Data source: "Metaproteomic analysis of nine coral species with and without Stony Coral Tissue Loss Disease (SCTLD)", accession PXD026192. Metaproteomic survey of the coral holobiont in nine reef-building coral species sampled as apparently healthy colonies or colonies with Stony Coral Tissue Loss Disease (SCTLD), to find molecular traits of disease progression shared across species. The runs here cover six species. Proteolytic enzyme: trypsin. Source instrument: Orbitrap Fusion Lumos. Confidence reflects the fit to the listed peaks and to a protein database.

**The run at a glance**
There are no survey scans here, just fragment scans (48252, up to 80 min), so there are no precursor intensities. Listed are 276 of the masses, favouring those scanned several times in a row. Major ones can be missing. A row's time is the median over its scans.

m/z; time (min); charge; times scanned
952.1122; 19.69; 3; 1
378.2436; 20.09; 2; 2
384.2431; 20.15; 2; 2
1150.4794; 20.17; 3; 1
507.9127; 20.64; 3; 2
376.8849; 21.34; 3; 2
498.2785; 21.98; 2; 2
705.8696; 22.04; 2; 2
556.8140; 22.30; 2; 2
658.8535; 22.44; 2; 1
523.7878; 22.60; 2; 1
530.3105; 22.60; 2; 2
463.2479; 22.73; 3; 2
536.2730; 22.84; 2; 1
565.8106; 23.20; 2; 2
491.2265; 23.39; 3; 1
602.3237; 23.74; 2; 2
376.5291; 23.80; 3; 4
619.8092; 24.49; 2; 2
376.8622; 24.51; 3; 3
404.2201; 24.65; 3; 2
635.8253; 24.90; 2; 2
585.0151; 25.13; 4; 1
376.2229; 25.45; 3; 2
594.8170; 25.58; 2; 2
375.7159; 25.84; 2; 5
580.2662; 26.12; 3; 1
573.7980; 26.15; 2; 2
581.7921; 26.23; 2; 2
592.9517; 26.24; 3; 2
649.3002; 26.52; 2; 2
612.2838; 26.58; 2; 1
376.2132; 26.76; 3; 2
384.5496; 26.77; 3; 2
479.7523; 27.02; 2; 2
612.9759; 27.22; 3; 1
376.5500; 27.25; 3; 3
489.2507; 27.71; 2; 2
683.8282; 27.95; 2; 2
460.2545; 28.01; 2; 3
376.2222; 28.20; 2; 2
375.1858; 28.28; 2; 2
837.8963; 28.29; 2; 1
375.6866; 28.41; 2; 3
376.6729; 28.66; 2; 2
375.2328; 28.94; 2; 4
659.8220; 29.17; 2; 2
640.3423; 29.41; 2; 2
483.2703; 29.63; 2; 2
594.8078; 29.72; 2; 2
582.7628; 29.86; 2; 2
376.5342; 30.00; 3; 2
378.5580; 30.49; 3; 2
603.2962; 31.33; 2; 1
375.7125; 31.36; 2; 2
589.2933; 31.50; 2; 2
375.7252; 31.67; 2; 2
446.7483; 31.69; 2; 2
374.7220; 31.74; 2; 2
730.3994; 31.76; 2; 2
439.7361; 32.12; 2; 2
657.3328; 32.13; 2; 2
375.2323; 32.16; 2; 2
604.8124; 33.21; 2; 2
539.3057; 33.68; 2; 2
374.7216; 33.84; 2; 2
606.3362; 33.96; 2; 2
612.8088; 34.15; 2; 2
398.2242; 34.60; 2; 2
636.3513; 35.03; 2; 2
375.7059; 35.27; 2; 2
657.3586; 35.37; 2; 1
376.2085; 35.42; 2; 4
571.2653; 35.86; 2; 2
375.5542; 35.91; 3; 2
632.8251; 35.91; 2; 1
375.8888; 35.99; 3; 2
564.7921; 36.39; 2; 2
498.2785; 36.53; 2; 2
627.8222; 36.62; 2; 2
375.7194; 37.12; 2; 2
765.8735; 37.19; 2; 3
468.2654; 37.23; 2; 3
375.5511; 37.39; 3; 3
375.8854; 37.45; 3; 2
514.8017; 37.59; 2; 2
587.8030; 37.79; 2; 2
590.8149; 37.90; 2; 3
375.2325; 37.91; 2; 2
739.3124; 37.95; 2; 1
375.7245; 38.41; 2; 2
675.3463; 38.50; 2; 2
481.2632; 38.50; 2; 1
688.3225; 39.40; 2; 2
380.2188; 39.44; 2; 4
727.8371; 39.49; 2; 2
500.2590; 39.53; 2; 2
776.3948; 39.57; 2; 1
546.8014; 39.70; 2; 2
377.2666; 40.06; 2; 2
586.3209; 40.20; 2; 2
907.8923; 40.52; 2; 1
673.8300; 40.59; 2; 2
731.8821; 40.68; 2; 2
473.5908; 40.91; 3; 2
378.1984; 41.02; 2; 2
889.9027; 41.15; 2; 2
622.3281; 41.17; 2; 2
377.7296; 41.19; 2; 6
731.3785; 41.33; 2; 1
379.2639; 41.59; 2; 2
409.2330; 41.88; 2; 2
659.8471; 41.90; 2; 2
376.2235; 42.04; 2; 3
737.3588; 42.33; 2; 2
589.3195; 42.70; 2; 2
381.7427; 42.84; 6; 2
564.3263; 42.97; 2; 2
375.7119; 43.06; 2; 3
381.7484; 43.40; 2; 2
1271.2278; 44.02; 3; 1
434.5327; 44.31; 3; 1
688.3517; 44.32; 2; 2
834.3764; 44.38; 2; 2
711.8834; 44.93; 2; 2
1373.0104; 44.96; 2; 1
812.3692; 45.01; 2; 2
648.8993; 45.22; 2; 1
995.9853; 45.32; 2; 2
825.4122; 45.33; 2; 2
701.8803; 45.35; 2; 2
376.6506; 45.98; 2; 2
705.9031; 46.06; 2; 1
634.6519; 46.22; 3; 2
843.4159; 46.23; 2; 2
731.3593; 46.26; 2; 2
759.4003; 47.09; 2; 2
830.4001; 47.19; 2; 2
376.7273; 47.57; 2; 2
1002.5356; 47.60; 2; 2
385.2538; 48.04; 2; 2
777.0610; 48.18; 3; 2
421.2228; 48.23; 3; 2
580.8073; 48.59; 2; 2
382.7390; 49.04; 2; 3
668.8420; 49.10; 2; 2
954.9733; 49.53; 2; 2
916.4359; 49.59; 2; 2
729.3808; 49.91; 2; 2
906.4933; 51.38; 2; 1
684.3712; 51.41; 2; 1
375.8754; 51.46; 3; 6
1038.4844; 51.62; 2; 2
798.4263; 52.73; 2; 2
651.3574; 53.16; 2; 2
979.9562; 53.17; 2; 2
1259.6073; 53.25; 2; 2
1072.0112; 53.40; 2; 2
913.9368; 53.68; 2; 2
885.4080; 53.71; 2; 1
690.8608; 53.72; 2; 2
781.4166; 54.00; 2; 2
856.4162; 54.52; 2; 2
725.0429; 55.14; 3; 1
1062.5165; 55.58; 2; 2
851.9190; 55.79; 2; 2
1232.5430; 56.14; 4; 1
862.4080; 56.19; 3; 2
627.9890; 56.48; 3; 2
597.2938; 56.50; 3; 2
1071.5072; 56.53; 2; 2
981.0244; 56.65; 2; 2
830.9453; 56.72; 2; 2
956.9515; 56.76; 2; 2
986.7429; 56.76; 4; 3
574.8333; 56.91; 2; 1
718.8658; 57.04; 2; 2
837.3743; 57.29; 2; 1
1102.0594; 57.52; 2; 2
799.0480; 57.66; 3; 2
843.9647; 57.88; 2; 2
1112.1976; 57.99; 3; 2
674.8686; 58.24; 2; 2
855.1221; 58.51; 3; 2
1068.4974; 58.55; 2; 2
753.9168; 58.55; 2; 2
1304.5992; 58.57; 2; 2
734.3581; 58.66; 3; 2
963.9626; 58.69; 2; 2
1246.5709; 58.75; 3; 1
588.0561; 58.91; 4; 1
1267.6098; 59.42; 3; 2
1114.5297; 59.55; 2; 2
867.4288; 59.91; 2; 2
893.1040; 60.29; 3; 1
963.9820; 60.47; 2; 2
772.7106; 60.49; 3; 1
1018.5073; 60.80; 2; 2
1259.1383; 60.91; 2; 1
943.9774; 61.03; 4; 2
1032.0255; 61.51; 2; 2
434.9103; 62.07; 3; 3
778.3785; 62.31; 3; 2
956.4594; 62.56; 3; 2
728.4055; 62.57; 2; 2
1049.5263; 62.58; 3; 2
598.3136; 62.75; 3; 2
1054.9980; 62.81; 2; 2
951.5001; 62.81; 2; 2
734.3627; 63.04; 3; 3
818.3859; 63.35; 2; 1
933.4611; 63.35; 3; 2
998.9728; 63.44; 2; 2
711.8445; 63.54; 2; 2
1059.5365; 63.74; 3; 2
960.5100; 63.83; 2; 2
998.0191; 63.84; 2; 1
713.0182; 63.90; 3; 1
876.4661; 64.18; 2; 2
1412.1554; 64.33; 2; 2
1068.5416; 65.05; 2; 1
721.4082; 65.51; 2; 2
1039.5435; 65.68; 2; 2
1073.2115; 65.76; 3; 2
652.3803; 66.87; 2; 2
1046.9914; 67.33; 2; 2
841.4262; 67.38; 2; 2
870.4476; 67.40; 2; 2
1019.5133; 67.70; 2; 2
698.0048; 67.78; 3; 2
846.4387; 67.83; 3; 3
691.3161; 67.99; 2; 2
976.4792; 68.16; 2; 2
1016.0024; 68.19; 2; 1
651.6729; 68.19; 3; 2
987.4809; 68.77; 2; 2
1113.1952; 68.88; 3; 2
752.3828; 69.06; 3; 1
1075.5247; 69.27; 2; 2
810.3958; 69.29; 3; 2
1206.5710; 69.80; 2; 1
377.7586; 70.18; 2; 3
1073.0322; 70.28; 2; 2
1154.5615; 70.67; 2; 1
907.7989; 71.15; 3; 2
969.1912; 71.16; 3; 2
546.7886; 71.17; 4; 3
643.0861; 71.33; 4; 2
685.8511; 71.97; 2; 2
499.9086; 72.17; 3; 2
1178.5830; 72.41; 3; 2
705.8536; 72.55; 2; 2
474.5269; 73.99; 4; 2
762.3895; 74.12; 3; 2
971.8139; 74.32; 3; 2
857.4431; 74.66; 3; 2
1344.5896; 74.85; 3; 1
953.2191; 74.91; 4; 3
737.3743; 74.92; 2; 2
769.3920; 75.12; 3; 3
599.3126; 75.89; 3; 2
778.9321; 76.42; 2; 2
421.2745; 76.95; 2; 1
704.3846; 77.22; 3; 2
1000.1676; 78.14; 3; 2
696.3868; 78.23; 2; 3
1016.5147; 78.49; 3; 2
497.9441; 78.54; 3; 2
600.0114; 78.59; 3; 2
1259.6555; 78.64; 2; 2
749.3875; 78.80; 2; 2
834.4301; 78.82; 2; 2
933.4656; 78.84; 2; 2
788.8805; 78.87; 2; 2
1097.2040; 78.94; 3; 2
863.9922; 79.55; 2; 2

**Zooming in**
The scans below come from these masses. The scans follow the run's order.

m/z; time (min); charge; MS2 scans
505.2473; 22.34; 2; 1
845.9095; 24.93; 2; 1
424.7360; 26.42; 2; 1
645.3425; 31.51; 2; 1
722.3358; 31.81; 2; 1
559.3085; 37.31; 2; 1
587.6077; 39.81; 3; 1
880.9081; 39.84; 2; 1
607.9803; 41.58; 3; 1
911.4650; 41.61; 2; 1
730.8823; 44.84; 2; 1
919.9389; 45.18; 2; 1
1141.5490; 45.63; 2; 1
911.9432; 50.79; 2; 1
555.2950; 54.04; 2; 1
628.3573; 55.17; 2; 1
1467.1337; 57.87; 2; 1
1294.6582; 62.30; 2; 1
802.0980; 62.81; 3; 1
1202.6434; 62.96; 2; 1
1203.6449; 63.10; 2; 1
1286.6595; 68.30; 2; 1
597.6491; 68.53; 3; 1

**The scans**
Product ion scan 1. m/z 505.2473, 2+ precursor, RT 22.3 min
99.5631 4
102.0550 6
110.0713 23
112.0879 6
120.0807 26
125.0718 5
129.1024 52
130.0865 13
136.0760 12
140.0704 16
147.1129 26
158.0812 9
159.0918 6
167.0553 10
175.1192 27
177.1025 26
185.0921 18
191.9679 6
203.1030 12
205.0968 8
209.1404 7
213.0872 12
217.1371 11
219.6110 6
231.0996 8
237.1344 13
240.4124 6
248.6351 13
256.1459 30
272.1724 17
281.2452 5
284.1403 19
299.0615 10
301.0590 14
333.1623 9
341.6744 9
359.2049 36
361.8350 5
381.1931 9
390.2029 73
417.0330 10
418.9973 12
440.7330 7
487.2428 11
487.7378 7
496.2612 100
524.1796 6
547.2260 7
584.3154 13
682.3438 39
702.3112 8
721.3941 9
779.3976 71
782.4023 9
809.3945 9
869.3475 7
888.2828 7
Proposed sequence: ETPWHSPR - high
Annotated peaks: [(175.1192, "y1 +R"), (272.1724, "y2 +P"), (359.2049, "y3 +S"), (496.2612, "y4 +H"), (248.6351, "y4²⁺"), (682.3438, "y5 +W"), (341.6744, "y5²⁺"), (779.3976, "y6 +P"), (390.2029, "y6²⁺"), (440.7330, "y7²⁺ +T"), (231.0996, "b2 +ET"), (333.1623, "y5-NH3²⁺"), (381.1931, "y6-H2O²⁺"), (213.0872, "b2-H2O"), (102.0550, "a1"), (203.1030, "a2"), (185.0921, "SP internal"), (256.1459, "PW-CO internal"), (284.1403, "PW internal"), (110.0713, "Imm-H"), (112.0879, "Imm-R-NH3"), (159.0918, "Imm-W")]

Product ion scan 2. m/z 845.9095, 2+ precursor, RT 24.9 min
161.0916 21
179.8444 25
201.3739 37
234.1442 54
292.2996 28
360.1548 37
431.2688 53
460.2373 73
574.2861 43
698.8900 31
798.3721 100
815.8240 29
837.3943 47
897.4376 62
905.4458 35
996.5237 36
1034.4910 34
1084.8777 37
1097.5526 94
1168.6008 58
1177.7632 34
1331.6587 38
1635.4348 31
Proposed sequence: TSGNYATVVSHNPDTK - high
Annotated peaks: [(460.2373, "y4"), (574.2861, "y5 +N"), (798.3721, "y7 +SH"), (897.4376, "y8 +V"), (996.5237, "y9 +V"), (1097.5526, "y10 +T"), (1168.6008, "y11 +A"), (1331.6587, "y12 +Y"), (360.1548, "b4"), (161.0916, "a2"), (837.3943, "parent-NH3²⁺")]

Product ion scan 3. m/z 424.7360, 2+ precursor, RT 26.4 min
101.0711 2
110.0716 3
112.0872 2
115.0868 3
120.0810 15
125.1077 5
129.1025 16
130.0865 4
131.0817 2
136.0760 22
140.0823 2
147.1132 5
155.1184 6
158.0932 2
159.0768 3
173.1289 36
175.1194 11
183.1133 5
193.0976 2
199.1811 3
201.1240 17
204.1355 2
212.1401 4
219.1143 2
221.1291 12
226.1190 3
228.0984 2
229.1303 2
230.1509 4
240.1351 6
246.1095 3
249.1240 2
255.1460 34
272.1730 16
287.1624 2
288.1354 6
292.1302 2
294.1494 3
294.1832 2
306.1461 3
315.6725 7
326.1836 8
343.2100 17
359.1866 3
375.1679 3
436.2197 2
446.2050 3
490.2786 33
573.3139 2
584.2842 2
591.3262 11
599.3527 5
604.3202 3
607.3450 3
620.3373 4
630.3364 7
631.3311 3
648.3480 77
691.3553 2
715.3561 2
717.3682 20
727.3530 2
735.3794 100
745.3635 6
Proposed sequence: LSGTFAPR - high
Annotated peaks: [(175.1194, "y1 +R"), (272.1730, "y2 +P"), (343.2100, "y3 +A"), (490.2786, "y4 +F"), (591.3262, "y5 +T"), (648.3480, "y6 +G"), (735.3794, "y7 +S"), (201.1240, "b2 +LS"), (158.0932, "y1-NH3"), (255.1460, "y2-NH3"), (326.1836, "y3-NH3"), (573.3139, "y5-H2O"), (287.1624, "y5-H2O²⁺"), (630.3364, "y6-H2O"), (315.6725, "y6-H2O²⁺"), (717.3682, "y7-H2O"), (183.1133, "b2-H2O"), (240.1351, "b3-H2O"), (173.1289, "a2"), (230.1509, "a3"), (131.0817, "GT-CO internal"), (159.0768, "GT internal"), (219.1143, "FA internal"), (221.1291, "TF-CO internal"), (228.0984, "SGT-H2O internal"), (246.1095, "SGT internal"), (249.1240, "TF internal"), (288.1354, "GTF-H2O internal"), (306.1461, "GTF internal"), (112.0872, "Imm-R-NH3"), (120.0810, "Imm-F")]

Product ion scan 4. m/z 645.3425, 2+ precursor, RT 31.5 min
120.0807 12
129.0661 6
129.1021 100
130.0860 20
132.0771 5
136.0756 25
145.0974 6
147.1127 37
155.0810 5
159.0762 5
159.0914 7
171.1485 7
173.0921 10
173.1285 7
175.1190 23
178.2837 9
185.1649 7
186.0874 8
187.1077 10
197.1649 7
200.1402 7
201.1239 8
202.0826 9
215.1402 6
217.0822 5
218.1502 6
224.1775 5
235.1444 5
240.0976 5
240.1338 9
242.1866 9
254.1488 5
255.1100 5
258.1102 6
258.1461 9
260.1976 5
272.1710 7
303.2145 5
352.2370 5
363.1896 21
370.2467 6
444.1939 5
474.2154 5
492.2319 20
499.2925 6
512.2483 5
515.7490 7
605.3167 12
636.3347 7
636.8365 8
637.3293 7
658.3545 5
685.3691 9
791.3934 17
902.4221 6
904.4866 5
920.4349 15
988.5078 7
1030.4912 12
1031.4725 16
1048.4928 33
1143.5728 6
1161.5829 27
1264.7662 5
Proposed sequence: KLQEWIESEK - high
Annotated peaks: [(147.1127, "y1 +K"), (363.1896, "y3 +SE"), (492.2319, "y4 +E"), (605.3167, "y5 +I"), (791.3934, "y6 +W"), (920.4349, "y7 +E"), (1048.4928, "y8 +Q"), (1161.5829, "y9 +L"), (242.1866, "b2 +KL"), (370.2467, "b3 +Q"), (499.2925, "b4 +E"), (685.3691, "b5 +W"), (1143.5728, "b9"), (129.1021, "y1-H2O"), (130.0860, "y1-NH3"), (258.1461, "y2-H2O"), (474.2154, "y4-H2O"), (902.4221, "y7-H2O"), (1030.4912, "y8-H2O"), (1031.4725, "y8-NH3"), (515.7490, "y8-H2O²⁺"), (224.1775, "b2-H2O"), (352.2370, "b3-H2O"), (636.3347, "parent-H2O²⁺"), (636.8365, "parent-NH3²⁺"), (217.0822, "ES internal"), (240.0976, "QE-H2O internal"), (258.1102, "QE internal"), (159.0914, "Imm-W")]

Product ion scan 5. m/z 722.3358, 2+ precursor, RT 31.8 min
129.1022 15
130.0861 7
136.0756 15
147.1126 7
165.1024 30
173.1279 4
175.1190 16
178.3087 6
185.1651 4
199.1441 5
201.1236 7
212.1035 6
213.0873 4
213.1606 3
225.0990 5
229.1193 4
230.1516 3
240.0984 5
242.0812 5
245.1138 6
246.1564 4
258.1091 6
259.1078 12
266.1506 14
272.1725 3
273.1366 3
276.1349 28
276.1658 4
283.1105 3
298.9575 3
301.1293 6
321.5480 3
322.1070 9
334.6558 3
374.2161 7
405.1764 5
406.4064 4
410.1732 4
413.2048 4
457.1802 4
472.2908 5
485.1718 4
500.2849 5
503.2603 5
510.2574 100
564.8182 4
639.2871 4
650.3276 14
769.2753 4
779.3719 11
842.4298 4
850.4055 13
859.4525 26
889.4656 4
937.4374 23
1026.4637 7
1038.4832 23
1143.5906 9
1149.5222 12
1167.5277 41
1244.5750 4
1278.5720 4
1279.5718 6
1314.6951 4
Proposed sequence: FQETSAEFEQAR via the M+1 peak - high
Annotated peaks: [(175.1190, "y1 +R"), (246.1564, "y2 +A"), (374.2161, "y3 +Q"), (503.2603, "y4 +E"), (650.3276, "y5 +F"), (779.3719, "y6 +E"), (850.4055, "y7 +A"), (937.4374, "y8 +S"), (1038.4832, "y9 +T"), (1167.5277, "y10 +E"), (276.1349, "b2 +FQ"), (405.1764, "b3 +E"), (1149.5222, "y10-H2O"), (1278.5720, "y11-NH3"), (639.2871, "y11-H2O²⁺"), (259.1078, "b2-NH3"), (1279.5718, "y11-NH3 isotope")]

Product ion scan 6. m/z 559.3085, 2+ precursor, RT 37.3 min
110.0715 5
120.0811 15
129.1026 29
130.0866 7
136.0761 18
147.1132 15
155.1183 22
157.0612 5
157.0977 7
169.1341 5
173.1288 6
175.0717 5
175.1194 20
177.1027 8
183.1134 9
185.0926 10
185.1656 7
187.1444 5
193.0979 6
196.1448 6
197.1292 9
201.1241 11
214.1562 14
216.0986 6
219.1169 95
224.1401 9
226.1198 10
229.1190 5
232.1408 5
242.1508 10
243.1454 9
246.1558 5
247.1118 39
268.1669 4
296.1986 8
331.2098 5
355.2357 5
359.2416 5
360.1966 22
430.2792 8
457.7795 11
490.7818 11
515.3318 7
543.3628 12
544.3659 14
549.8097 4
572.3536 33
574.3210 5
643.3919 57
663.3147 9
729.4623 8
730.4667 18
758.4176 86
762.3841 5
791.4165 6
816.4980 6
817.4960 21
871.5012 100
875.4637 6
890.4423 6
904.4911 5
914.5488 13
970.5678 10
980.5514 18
Proposed sequence: M[Oxidation]VLN[Deamidated]AGGVALR - high
Annotated peaks: [(175.1194, "y1 +R"), (359.2416, "y3 +AL"), (515.3318, "y5 +GV"), (572.3536, "y6 +G"), (643.3919, "y7 +A"), (758.4176, "y8 +N[Deamidated]"), (871.5012, "y9 +L"), (970.5678, "y10 +V"), (247.1118, "b2 +M[Oxidation]V"), (360.1966, "b3 +L"), (183.1134, "b2-CH4SO"), (296.1986, "b3-CH4SO"), (219.1169, "a2"), (129.1026, "GV-CO internal"), (157.0977, "GV internal"), (201.1241, "LN[Deamidated]-CO internal"), (229.1190, "LN[Deamidated] internal")]

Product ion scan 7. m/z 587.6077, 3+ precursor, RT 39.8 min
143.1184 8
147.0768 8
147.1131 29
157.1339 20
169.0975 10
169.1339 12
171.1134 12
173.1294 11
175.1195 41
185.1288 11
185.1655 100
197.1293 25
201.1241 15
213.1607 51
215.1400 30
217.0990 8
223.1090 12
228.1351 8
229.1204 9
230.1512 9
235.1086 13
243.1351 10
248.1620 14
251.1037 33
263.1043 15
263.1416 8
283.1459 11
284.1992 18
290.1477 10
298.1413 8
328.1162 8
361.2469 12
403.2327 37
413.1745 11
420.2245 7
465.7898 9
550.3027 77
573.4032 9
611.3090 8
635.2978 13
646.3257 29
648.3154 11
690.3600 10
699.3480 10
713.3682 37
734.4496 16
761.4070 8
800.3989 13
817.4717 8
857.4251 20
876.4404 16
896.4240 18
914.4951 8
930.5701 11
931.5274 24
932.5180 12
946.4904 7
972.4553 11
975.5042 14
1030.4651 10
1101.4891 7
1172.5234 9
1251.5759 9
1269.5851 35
Proposed sequence: FDTKPAEDGSYFIDR - fairly high
Annotated peaks: [(175.1195, "y1 +R"), (290.1477, "y2 +D"), (403.2327, "y3 +I"), (550.3027, "y4 +F"), (713.3682, "y5 +Y"), (800.3989, "y6 +S"), (857.4251, "y7 +G"), (972.4553, "y8 +D"), (1101.4891, "y9 +E"), (1172.5234, "y10 +A"), (1269.5851, "y11 +P"), (635.2978, "y11²⁺"), (699.3480, "y12²⁺ +K"), (263.1043, "b2 +FD"), (1251.5759, "y11-H2O"), (1030.4651, "b10-H2O"), (235.1086, "a2"), (298.1413, "PAE internal")]

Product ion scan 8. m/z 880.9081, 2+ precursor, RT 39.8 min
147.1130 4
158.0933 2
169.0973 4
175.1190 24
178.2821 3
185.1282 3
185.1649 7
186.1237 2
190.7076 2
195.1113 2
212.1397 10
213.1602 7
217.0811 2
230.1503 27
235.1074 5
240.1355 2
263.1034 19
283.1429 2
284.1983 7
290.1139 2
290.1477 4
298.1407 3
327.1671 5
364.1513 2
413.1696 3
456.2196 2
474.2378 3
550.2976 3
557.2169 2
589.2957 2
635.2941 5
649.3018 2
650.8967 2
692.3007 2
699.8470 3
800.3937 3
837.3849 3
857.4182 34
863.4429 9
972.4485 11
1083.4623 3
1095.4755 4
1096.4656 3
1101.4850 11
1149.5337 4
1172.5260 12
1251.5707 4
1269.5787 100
Same neutral mass as scan 7, in a different charge state and at about the same time. Recurring here: that scan's y4, y6, y7, y8, y9, y10, y11 and y11²⁺.
Proposed sequence: FDTKPAEDGSYFIDR - high
Annotated peaks: [(175.1190, "y1 +R"), (290.1477, "y2 +D"), (550.2976, "y4 +FI"), (800.3937, "y6 +SY"), (857.4182, "y7 +G"), (972.4485, "y8 +D"), (1101.4850, "y9 +E"), (1172.5260, "y10 +A"), (1269.5787, "y11 +P"), (635.2941, "y11²⁺"), (263.1034, "b2 +FD"), (364.1513, "b3 +T"), (589.2957, "b5 +KP"), (158.0933, "y1-NH3"), (1083.4623, "y9-H2O"), (1251.5707, "y11-H2O"), (474.2378, "b4-H2O"), (235.1074, "a2"), (169.0973, "PA internal"), (212.1397, "TK-H2O internal"), (217.0811, "DT internal"), (230.1503, "TK internal"), (298.1407, "PAE internal"), (413.1696, "PAED internal")]

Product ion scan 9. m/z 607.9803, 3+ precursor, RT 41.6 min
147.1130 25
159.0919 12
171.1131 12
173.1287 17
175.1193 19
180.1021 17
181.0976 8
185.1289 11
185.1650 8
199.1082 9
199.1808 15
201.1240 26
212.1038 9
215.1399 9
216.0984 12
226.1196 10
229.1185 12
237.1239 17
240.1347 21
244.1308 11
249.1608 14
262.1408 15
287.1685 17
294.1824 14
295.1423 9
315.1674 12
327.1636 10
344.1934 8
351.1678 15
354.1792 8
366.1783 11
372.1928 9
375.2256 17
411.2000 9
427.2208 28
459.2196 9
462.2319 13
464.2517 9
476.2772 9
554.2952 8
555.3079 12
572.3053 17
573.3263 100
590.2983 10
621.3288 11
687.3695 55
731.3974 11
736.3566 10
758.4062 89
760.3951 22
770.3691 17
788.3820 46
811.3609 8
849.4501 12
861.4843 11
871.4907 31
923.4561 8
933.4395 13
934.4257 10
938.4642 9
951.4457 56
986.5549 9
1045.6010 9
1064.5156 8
Proposed sequence: SNEKLSEYLANPTLDK - high
Annotated peaks: [(147.1130, "y1 +K"), (262.1408, "y2 +D"), (375.2256, "y3 +L"), (476.2772, "y4 +T"), (573.3263, "y5 +P"), (287.1685, "y5²⁺"), (687.3695, "y6 +N"), (758.4062, "y7 +A"), (871.4907, "y8 +L"), (459.2196, "b4"), (572.3053, "b5 +L"), (788.3820, "b7 +SE"), (951.4457, "b8 +Y"), (244.1308, "y2-H2O"), (554.2952, "b5-H2O"), (770.3691, "b7-H2O"), (933.4395, "b8-H2O"), (934.4257, "b8-NH3"), (923.4561, "a8"), (171.1131, "PT-CO internal"), (173.1287, "LS-CO internal"), (181.0976, "PT-H2O internal"), (185.1289, "LA internal"), (199.1082, "PT internal"), (201.1240, "LS internal"), (212.1038, "NP internal"), (215.1399, "TL internal"), (229.1185, "LD internal"), (427.2208, "PTLD internal")]

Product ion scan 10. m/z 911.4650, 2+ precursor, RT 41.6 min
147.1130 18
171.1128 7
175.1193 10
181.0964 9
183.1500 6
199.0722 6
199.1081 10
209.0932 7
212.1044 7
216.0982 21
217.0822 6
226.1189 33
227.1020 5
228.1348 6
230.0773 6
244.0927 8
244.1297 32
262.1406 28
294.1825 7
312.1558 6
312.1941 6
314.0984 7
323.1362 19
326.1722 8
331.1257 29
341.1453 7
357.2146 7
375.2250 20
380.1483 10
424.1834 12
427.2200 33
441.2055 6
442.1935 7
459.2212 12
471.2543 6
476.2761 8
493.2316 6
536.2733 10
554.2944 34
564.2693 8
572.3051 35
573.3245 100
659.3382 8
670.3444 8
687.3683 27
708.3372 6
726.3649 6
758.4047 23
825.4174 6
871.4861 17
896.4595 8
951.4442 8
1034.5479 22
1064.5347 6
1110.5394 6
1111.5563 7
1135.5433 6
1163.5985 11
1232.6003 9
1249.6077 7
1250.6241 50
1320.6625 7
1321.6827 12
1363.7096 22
The same neutral mass as scan 9, at another charge and at about the same time. Shared peaks include that scan's y1, y2, y3, y4, y5, y6, y7 and y8.
Proposed sequence: SNEKLSEYLANPTLDK - high
Annotated peaks: [(147.1130, "y1 +K"), (262.1406, "y2 +D"), (375.2250, "y3 +L"), (476.2761, "y4 +T"), (573.3245, "y5 +P"), (687.3683, "y6 +N"), (758.4047, "y7 +A"), (871.4861, "y8 +L"), (1034.5479, "y9 +Y"), (1163.5985, "y10 +E"), (1250.6241, "y11 +S"), (1363.7096, "y12 +L"), (331.1257, "b3 +SNE"), (459.2212, "b4 +K"), (572.3051, "b5 +L"), (659.3382, "b6 +S"), (951.4442, "b8 +EY"), (1064.5347, "b9 +L"), (1249.6077, "b11 +AN"), (244.1297, "y2-H2O"), (357.2146, "y3-H2O"), (670.3444, "y6-NH3"), (314.0984, "b3-NH3"), (441.2055, "b4-H2O"), (442.1935, "b4-NH3"), (554.2944, "b5-H2O"), (171.1128, "PT-CO internal"), (181.0964, "PT-H2O internal"), (199.0722, "SE-H2O internal"), (199.1081, "PT internal"), (212.1044, "NP internal"), (216.0982, "NE-CO internal"), (217.0822, "SE internal"), (244.0927, "NE internal"), (294.1825, "PTL-H2O internal"), (312.1941, "PTL internal"), (380.1483, "SEY internal"), (427.2200, "PTLD internal"), (493.2316, "LSEY internal")]

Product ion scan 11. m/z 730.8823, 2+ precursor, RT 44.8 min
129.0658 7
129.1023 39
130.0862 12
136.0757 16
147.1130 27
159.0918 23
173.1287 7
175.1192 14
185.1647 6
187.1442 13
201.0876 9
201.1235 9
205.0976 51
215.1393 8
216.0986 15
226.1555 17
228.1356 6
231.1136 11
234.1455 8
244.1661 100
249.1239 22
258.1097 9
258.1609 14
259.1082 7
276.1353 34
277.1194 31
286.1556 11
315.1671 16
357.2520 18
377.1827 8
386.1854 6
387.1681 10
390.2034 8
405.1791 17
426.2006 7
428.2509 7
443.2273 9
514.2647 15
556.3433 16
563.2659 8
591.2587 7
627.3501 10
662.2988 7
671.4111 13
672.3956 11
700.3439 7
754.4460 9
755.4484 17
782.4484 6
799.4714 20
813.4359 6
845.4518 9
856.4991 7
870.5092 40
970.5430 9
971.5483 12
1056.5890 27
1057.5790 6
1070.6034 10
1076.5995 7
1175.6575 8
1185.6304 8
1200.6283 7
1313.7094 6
Proposed sequence: unassigned

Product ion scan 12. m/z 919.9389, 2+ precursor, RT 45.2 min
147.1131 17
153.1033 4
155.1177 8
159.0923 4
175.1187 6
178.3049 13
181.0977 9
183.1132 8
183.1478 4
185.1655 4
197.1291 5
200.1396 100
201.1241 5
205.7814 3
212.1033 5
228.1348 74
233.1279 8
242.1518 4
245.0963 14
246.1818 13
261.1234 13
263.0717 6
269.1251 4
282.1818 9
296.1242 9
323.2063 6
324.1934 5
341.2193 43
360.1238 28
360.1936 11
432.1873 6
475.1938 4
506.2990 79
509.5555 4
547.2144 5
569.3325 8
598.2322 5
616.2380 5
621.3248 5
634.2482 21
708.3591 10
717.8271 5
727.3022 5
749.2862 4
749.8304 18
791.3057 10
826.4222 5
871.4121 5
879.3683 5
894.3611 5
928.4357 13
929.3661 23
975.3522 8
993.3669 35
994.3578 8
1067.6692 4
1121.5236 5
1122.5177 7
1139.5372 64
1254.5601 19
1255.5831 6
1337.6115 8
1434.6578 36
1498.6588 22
Proposed sequence: NLIPM[Oxidation]DPNGYSDPYVK - high
Annotated peaks: [(147.1131, "y1 +K"), (246.1818, "y2 +V"), (506.2990, "y4 +PY"), (621.3248, "y5 +D"), (708.3591, "y6 +S"), (928.4357, "y8 +GY"), (1139.5372, "y10 +PN"), (1254.5601, "y11 +D"), (1498.6588, "y13 +PM[Oxidation]"), (749.8304, "y13²⁺"), (228.1348, "b2 +NL"), (341.2193, "b3 +I"), (1121.5236, "y10-H2O"), (1122.5177, "y10-NH3"), (1337.6115, "y12-CH4SO"), (1434.6578, "y13-CH4SO"), (717.8271, "y13-CH4SO²⁺"), (323.2063, "b3-H2O"), (324.1934, "b3-NH3"), (200.1396, "a2"), (212.1033, "PN internal"), (233.1279, "PY-CO internal"), (245.0963, "PM[Oxidation] internal"), (261.1234, "PY internal"), (263.0717, "M[Oxidation]D internal"), (269.1251, "PNG internal"), (360.1238, "PM[Oxidation]D internal"), (360.1936, "PYV internal"), (432.1873, "PNGY internal"), (634.2482, "PNGYSD internal")]

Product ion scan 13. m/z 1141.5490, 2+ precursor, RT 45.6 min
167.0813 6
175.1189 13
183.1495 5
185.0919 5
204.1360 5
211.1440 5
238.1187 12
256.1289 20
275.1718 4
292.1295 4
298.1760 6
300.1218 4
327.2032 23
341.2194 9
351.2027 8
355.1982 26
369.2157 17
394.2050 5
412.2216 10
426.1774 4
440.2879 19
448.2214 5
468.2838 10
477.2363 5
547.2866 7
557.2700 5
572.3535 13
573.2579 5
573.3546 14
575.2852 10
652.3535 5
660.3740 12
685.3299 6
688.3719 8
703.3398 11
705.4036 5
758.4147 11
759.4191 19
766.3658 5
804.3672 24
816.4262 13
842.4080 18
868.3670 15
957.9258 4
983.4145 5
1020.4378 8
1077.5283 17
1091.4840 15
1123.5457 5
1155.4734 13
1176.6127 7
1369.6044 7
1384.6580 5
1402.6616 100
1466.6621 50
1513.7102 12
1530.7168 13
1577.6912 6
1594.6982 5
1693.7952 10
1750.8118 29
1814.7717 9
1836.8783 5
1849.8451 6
Proposed sequence: IPSAVGYQPTLATDM[Oxidation]GTMQER - fairly high
Annotated peaks: [(175.1189, "y1 +R"), (868.3670, "y7"), (1155.4734, "y10 +ATD"), (1369.6044, "y12 +TL"), (1466.6621, "y13 +P"), (1594.6982, "y14 +Q"), (1814.7717, "y16 +GY"), (211.1440, "b2 +IP"), (298.1760, "b3 +S"), (369.2157, "b4 +A"), (468.2838, "b5 +V"), (688.3719, "b7 +GY"), (816.4262, "b8 +Q"), (804.3672, "y7-CH4SO"), (1020.4378, "y9-CH4SO"), (1091.4840, "y10-CH4SO"), (1402.6616, "y13-CH4SO"), (1530.7168, "y14-CH4SO"), (1577.6912, "y14-NH3"), (1693.7952, "y15-CH4SO"), (1750.8118, "y16-CH4SO"), (351.2027, "b4-H2O"), (183.1495, "a2"), (341.2194, "a4"), (440.2879, "a5"), (660.3740, "a7"), (238.1187, "PSA-H2O internal"), (256.1289, "PSA internal"), (355.1982, "PSAV internal"), (412.2216, "PSAVG internal"), (448.2214, "VGYQ internal"), (575.2852, "PSAVGY internal")]

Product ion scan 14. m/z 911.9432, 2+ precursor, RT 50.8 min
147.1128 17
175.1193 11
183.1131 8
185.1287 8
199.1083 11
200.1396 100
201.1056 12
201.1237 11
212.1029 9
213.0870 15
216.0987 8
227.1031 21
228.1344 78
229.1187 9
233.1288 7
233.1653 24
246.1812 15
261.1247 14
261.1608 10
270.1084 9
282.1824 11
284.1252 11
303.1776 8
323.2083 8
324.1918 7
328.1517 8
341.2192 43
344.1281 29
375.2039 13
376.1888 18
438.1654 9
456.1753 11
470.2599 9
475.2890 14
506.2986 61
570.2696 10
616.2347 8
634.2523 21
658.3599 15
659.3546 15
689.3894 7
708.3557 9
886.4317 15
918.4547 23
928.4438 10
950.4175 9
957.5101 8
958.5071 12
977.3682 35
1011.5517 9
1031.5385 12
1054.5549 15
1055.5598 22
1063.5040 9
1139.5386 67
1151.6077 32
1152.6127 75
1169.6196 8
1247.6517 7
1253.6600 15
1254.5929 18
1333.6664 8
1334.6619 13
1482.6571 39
Against scan 12, the neutral mass is about 15.99 Da lighter. Shared peaks include that scan's b2, b3, y1, y2, y4, y6, y8 and y10. Moved by the same mass: scan 12's y13 to 1482.6571.
Proposed sequence: NLIPMDPNGYSDPYVK - high
Annotated peaks: [(147.1128, "y1 +K"), (246.1812, "y2 +V"), (506.2986, "y4 +PY"), (708.3557, "y6 +SD"), (928.4438, "y8 +GY"), (1139.5386, "y10 +PN"), (570.2696, "y10²⁺"), (1482.6571, "y13 +PMD"), (228.1344, "b2 +NL"), (341.2192, "b3 +I"), (323.2083, "b3-H2O"), (324.1918, "b3-NH3"), (200.1396, "a2"), (344.1281, "PMD internal")]

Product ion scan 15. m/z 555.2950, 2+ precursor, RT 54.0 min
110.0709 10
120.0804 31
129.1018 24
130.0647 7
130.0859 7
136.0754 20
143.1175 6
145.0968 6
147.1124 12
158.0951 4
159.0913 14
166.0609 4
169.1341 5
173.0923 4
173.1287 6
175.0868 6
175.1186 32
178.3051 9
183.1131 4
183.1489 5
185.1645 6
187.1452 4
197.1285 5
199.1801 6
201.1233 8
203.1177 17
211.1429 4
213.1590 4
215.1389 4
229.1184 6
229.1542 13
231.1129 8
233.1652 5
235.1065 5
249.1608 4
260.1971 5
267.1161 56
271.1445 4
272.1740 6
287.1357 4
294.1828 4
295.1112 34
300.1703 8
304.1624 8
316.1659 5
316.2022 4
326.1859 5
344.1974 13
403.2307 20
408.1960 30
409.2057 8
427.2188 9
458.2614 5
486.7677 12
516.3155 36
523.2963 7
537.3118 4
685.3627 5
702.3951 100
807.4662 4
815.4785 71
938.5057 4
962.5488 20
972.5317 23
Proposed sequence: unidentified

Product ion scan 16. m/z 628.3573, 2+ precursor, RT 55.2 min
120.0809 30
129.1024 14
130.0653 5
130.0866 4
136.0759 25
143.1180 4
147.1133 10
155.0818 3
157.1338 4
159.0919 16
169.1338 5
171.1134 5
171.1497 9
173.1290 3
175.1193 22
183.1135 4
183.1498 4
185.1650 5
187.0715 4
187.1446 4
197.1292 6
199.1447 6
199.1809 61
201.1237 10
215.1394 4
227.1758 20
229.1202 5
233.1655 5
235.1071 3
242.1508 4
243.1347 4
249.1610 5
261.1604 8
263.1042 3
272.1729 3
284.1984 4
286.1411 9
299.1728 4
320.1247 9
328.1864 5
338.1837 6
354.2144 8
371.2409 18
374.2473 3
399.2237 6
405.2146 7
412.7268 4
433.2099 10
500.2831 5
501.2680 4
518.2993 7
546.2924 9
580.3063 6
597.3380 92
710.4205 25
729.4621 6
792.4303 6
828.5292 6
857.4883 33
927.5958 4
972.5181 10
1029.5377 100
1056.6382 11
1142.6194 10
Proposed sequence: LLGDFLPEPVR - high
Annotated peaks: [(175.1193, "y1 +R"), (371.2409, "y3 +PV"), (500.2831, "y4 +E"), (597.3380, "y5 +P"), (299.1728, "y5²⁺"), (710.4205, "y6 +L"), (857.4883, "y7 +F"), (972.5181, "y8 +D"), (1029.5377, "y9 +G"), (1142.6194, "y10 +L"), (227.1758, "b2 +LL"), (284.1984, "b3 +G"), (399.2237, "b4 +D"), (546.2924, "b5 +F"), (354.2144, "y3-NH3"), (580.3063, "y5-NH3"), (199.1809, "a2"), (518.2993, "a5"), (143.1180, "LG-CO internal"), (169.1338, "PV-CO internal"), (171.1134, "LG internal"), (197.1292, "PV internal"), (233.1655, "FL-CO internal"), (235.1071, "DF-CO internal"), (261.1604, "FL internal"), (263.1042, "DF internal"), (286.1411, "LGD internal"), (320.1247, "GDF internal"), (433.2099, "LGDF internal"), (120.0809, "Imm-F")]

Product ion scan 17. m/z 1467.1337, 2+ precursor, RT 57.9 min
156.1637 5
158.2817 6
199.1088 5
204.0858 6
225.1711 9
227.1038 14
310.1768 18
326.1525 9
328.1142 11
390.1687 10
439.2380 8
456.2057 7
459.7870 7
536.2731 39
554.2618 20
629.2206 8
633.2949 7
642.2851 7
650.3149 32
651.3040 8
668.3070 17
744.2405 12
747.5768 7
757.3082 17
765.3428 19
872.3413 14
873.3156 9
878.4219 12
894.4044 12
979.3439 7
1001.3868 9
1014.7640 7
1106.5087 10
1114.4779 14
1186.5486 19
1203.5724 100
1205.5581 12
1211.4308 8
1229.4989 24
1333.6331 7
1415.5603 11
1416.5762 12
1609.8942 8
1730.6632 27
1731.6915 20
Proposed sequence: unknown

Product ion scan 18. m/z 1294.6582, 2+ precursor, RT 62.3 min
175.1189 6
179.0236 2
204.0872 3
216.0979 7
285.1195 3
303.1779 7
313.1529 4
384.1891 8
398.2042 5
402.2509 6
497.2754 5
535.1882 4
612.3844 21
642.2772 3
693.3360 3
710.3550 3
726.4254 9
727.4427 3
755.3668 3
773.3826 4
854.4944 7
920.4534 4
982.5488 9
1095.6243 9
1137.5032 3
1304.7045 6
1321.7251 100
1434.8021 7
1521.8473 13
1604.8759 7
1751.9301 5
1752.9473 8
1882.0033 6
Proposed sequence: SGALSVEEFM[Oxidation]SLPELQQNPLVQR - high
Annotated peaks: [(175.1189, "y1 +R"), (303.1779, "y2 +Q"), (402.2509, "y3 +V"), (612.3844, "y5 +PL"), (726.4254, "y6 +N"), (854.4944, "y7 +Q"), (982.5488, "y8 +Q"), (1095.6243, "y9 +L"), (1321.7251, "y11 +PE"), (1434.8021, "y12 +L"), (1521.8473, "y13 +S"), (216.0979, "b3 +SGA"), (773.3826, "b8"), (920.4534, "b9 +F"), (1304.7045, "y11-NH3"), (1604.8759, "y14-CH4SO"), (398.2042, "b5-H2O"), (497.2754, "b6-H2O"), (755.3668, "b8-H2O")]

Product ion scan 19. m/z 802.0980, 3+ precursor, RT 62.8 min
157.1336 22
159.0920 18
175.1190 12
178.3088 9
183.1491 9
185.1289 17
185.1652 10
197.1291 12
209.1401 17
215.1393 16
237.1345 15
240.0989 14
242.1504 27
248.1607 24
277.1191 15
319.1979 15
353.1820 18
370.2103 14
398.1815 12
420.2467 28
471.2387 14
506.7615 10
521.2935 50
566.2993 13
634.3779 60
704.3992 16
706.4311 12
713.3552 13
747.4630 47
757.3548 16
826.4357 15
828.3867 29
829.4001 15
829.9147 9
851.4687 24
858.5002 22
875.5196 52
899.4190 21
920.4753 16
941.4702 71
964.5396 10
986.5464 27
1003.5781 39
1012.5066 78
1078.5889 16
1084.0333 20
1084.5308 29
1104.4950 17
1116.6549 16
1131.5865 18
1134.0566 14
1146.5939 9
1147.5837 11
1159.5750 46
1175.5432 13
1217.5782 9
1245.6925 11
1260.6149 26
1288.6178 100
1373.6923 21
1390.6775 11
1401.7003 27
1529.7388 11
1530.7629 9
Proposed sequence: LAGADREIDAFELQQILTTATK - high
Annotated peaks: [(248.1607, "y2 +TK"), (319.1979, "y3 +A"), (420.2467, "y4 +T"), (521.2935, "y5 +T"), (634.3779, "y6 +L"), (747.4630, "y7 +I"), (875.5196, "y8 +Q"), (1003.5781, "y9 +Q"), (1116.6549, "y10 +L"), (185.1289, "b2 +LA"), (242.1504, "b3 +G"), (713.3552, "b7"), (826.4357, "b8 +I"), (941.4702, "b9 +D"), (471.2387, "b9²⁺"), (1012.5066, "b10 +A"), (506.7615, "b10²⁺"), (1159.5750, "b11 +F"), (1288.6178, "b12 +E"), (1401.7003, "b13 +L"), (858.5002, "y8-NH3"), (986.5464, "y9-NH3"), (566.2993, "b6-H2O"), (157.1336, "a2"), (1131.5865, "a11"), (1260.6149, "a12"), (197.1291, "LT-H2O internal"), (215.1393, "LT internal"), (277.1191, "FE internal"), (370.2103, "LQQ internal")]

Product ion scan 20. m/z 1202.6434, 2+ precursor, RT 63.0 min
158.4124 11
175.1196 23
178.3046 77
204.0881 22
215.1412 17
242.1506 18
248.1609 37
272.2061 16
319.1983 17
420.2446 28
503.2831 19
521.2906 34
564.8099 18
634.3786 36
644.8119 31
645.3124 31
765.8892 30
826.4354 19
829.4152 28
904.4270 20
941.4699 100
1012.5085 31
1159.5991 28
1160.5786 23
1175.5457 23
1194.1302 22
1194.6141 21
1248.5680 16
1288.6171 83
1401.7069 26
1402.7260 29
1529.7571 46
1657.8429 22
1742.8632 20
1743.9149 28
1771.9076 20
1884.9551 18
Same neutral mass as scan 19, at another charge and at about the same time. Shared peaks include that scan's b10, b12, b13, y2, y3, y4, y5 and y6.
Proposed sequence: LAGADREIDAFELQQILTTATK - high
Annotated peaks: [(248.1609, "y2 +TK"), (319.1983, "y3 +A"), (420.2446, "y4 +T"), (521.2906, "y5 +T"), (634.3786, "y6 +L"), (242.1506, "b3 +LAG"), (826.4354, "b8"), (941.4699, "b9 +D"), (1012.5085, "b10 +A"), (1288.6171, "b12 +FE"), (644.8119, "b12²⁺"), (1401.7069, "b13 +L"), (1529.7571, "b14 +Q"), (829.4152, "b15²⁺ +Q"), (503.2831, "y5-H2O"), (1194.1302, "parent-NH3²⁺"), (215.1412, "LT internal"), (645.3124, "b12²⁺ isotope")]

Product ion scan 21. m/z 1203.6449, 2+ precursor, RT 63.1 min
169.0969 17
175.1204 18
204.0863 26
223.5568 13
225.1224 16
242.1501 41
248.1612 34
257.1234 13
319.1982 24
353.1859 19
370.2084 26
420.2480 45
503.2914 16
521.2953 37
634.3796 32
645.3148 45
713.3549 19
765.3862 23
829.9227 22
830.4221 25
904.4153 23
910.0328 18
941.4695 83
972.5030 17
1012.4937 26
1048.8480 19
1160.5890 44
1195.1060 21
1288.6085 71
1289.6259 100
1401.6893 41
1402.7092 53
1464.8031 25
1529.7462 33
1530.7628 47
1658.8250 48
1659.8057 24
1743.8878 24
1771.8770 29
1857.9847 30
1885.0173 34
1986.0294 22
Proposed sequence: LAGADREIDAFELQQ[Deamidated]ILTTATK via the M+1 peak - medium; alternatively LAGADREIDAFELQ[Deamidated]QILTTATK via the M+1 peak - very low
Annotated peaks, assuming the first: [(248.1612, "y2 +TK"), (319.1982, "y3 +A"), (420.2480, "y4 +T"), (521.2953, "y5 +T"), (634.3796, "y6 +L"), (1464.8031, "y13"), (242.1501, "b3 +LAG"), (713.3549, "b7"), (941.4695, "b9 +ID"), (1012.4937, "b10 +A"), (1288.6085, "b12 +FE"), (1401.6893, "b13 +L"), (1529.7462, "b14 +Q"), (765.3862, "b14²⁺"), (1658.8250, "b15 +Q[Deamidated]"), (1771.8770, "b16 +I"), (1986.0294, "b18 +LT"), (503.2914, "y5-H2O"), (1743.8878, "a16")]

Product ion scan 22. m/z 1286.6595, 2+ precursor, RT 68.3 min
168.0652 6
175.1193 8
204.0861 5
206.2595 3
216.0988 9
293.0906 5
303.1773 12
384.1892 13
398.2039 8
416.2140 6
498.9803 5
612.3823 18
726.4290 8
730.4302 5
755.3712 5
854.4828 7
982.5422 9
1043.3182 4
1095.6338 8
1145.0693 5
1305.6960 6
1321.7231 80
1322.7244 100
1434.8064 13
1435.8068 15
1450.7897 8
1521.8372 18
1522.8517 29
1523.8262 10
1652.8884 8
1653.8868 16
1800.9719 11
Relative to scan 18, the neutral mass is about 16.00 Da lighter. Shared peaks include scan 18's y5, y6, y7, y8, y9, y11, y12 and y13.
Proposed sequence: SGALSVEEFMSLPELQQNPLVQR - high
Annotated peaks: [(175.1193, "y1 +R"), (303.1773, "y2 +Q"), (612.3823, "y5 +PLV"), (726.4290, "y6 +N"), (854.4828, "y7 +Q"), (982.5422, "y8 +Q"), (1095.6338, "y9 +L"), (1321.7231, "y11 +PE"), (1434.8064, "y12 +L"), (1521.8372, "y13 +S"), (1652.8884, "y14 +M"), (216.0988, "b3 +SGA"), (416.2140, "b5 +LS"), (398.2039, "b5-H2O"), (1322.7244, "y11 isotope"), (1435.8068, "y12 isotope"), (1522.8517, "y13 isotope"), (1653.8868, "y14 isotope")]

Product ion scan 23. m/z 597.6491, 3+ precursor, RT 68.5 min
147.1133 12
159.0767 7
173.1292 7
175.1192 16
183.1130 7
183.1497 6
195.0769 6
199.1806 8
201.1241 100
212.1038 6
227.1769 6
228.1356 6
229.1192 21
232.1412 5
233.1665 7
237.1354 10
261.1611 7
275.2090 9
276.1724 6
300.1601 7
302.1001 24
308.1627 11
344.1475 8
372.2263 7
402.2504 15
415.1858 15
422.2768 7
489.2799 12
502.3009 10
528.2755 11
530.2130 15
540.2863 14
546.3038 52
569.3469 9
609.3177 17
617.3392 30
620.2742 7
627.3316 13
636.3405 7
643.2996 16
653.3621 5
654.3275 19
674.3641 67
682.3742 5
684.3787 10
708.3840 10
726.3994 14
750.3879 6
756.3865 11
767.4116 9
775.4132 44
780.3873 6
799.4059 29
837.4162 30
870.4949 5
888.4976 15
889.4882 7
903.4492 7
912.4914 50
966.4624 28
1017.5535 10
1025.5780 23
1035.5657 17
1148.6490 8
Proposed sequence: DIN[Deamidated]GEIIFLTGAGSGLGR - high
Annotated peaks: [(175.1192, "y1 +R"), (232.1412, "y2 +G"), (402.2504, "y4 +GL"), (489.2799, "y5 +S"), (546.3038, "y6 +G"), (617.3392, "y7 +A"), (674.3641, "y8 +G"), (775.4132, "y9 +T"), (888.4976, "y10 +L"), (1035.5657, "y11 +F"), (1148.6490, "y12 +I"), (229.1192, "b2 +DI"), (344.1475, "b3 +N[Deamidated]"), (530.2130, "b5 +GE"), (643.2996, "b6 +I"), (756.3865, "b7 +I"), (903.4492, "b8 +F"), (870.4949, "y10-H2O"), (1017.5535, "y11-H2O"), (201.1241, "a2"), (159.0767, "TG internal"), (199.1806, "II-CO internal"), (227.1769, "II internal"), (228.1356, "GLG internal"), (233.1665, "IF-CO internal"), (261.1611, "IF internal"), (300.1601, "GEI internal"), (302.1001, "N[Deamidated]GE internal"), (415.1858, "IN[Deamidated]GE internal")]

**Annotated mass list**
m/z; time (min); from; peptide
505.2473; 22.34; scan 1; ETPWHSPR
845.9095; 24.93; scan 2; TSGNYATVVSHNPDTK
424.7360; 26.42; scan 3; LSGTFAPR
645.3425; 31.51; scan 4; KLQEWIESEK
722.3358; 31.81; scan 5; FQETSAEFEQAR via the M+1 peak
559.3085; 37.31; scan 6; M[Oxidation]VLN[Deamidated]AGGVALR
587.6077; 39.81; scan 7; FDTKPAEDGSYFIDR
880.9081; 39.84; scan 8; FDTKPAEDGSYFIDR
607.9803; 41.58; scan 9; SNEKLSEYLANPTLDK
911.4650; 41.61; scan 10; SNEKLSEYLANPTLDK
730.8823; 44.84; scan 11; no label
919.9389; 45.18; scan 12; NLIPM[Oxidation]DPNGYSDPYVK
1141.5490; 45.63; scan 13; IPSAVGYQPTLATDM[Oxidation]GTMQER
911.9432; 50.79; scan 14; NLIPMDPNGYSDPYVK
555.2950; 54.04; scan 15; no label
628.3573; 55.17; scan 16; LLGDFLPEPVR
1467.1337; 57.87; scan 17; no label
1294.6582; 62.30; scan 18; SGALSVEEFM[Oxidation]SLPELQQNPLVQR
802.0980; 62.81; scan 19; LAGADREIDAFELQQILTTATK
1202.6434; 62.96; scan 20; LAGADREIDAFELQQILTTATK
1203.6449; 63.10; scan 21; LAGADREIDAFELQQ[Deamidated]ILTTATK via the M+1 peak (uncertain)
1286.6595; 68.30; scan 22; SGALSVEEFMSLPELQQNPLVQR
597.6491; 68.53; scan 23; DIN[Deamidated]GEIIFLTGAGSGLGR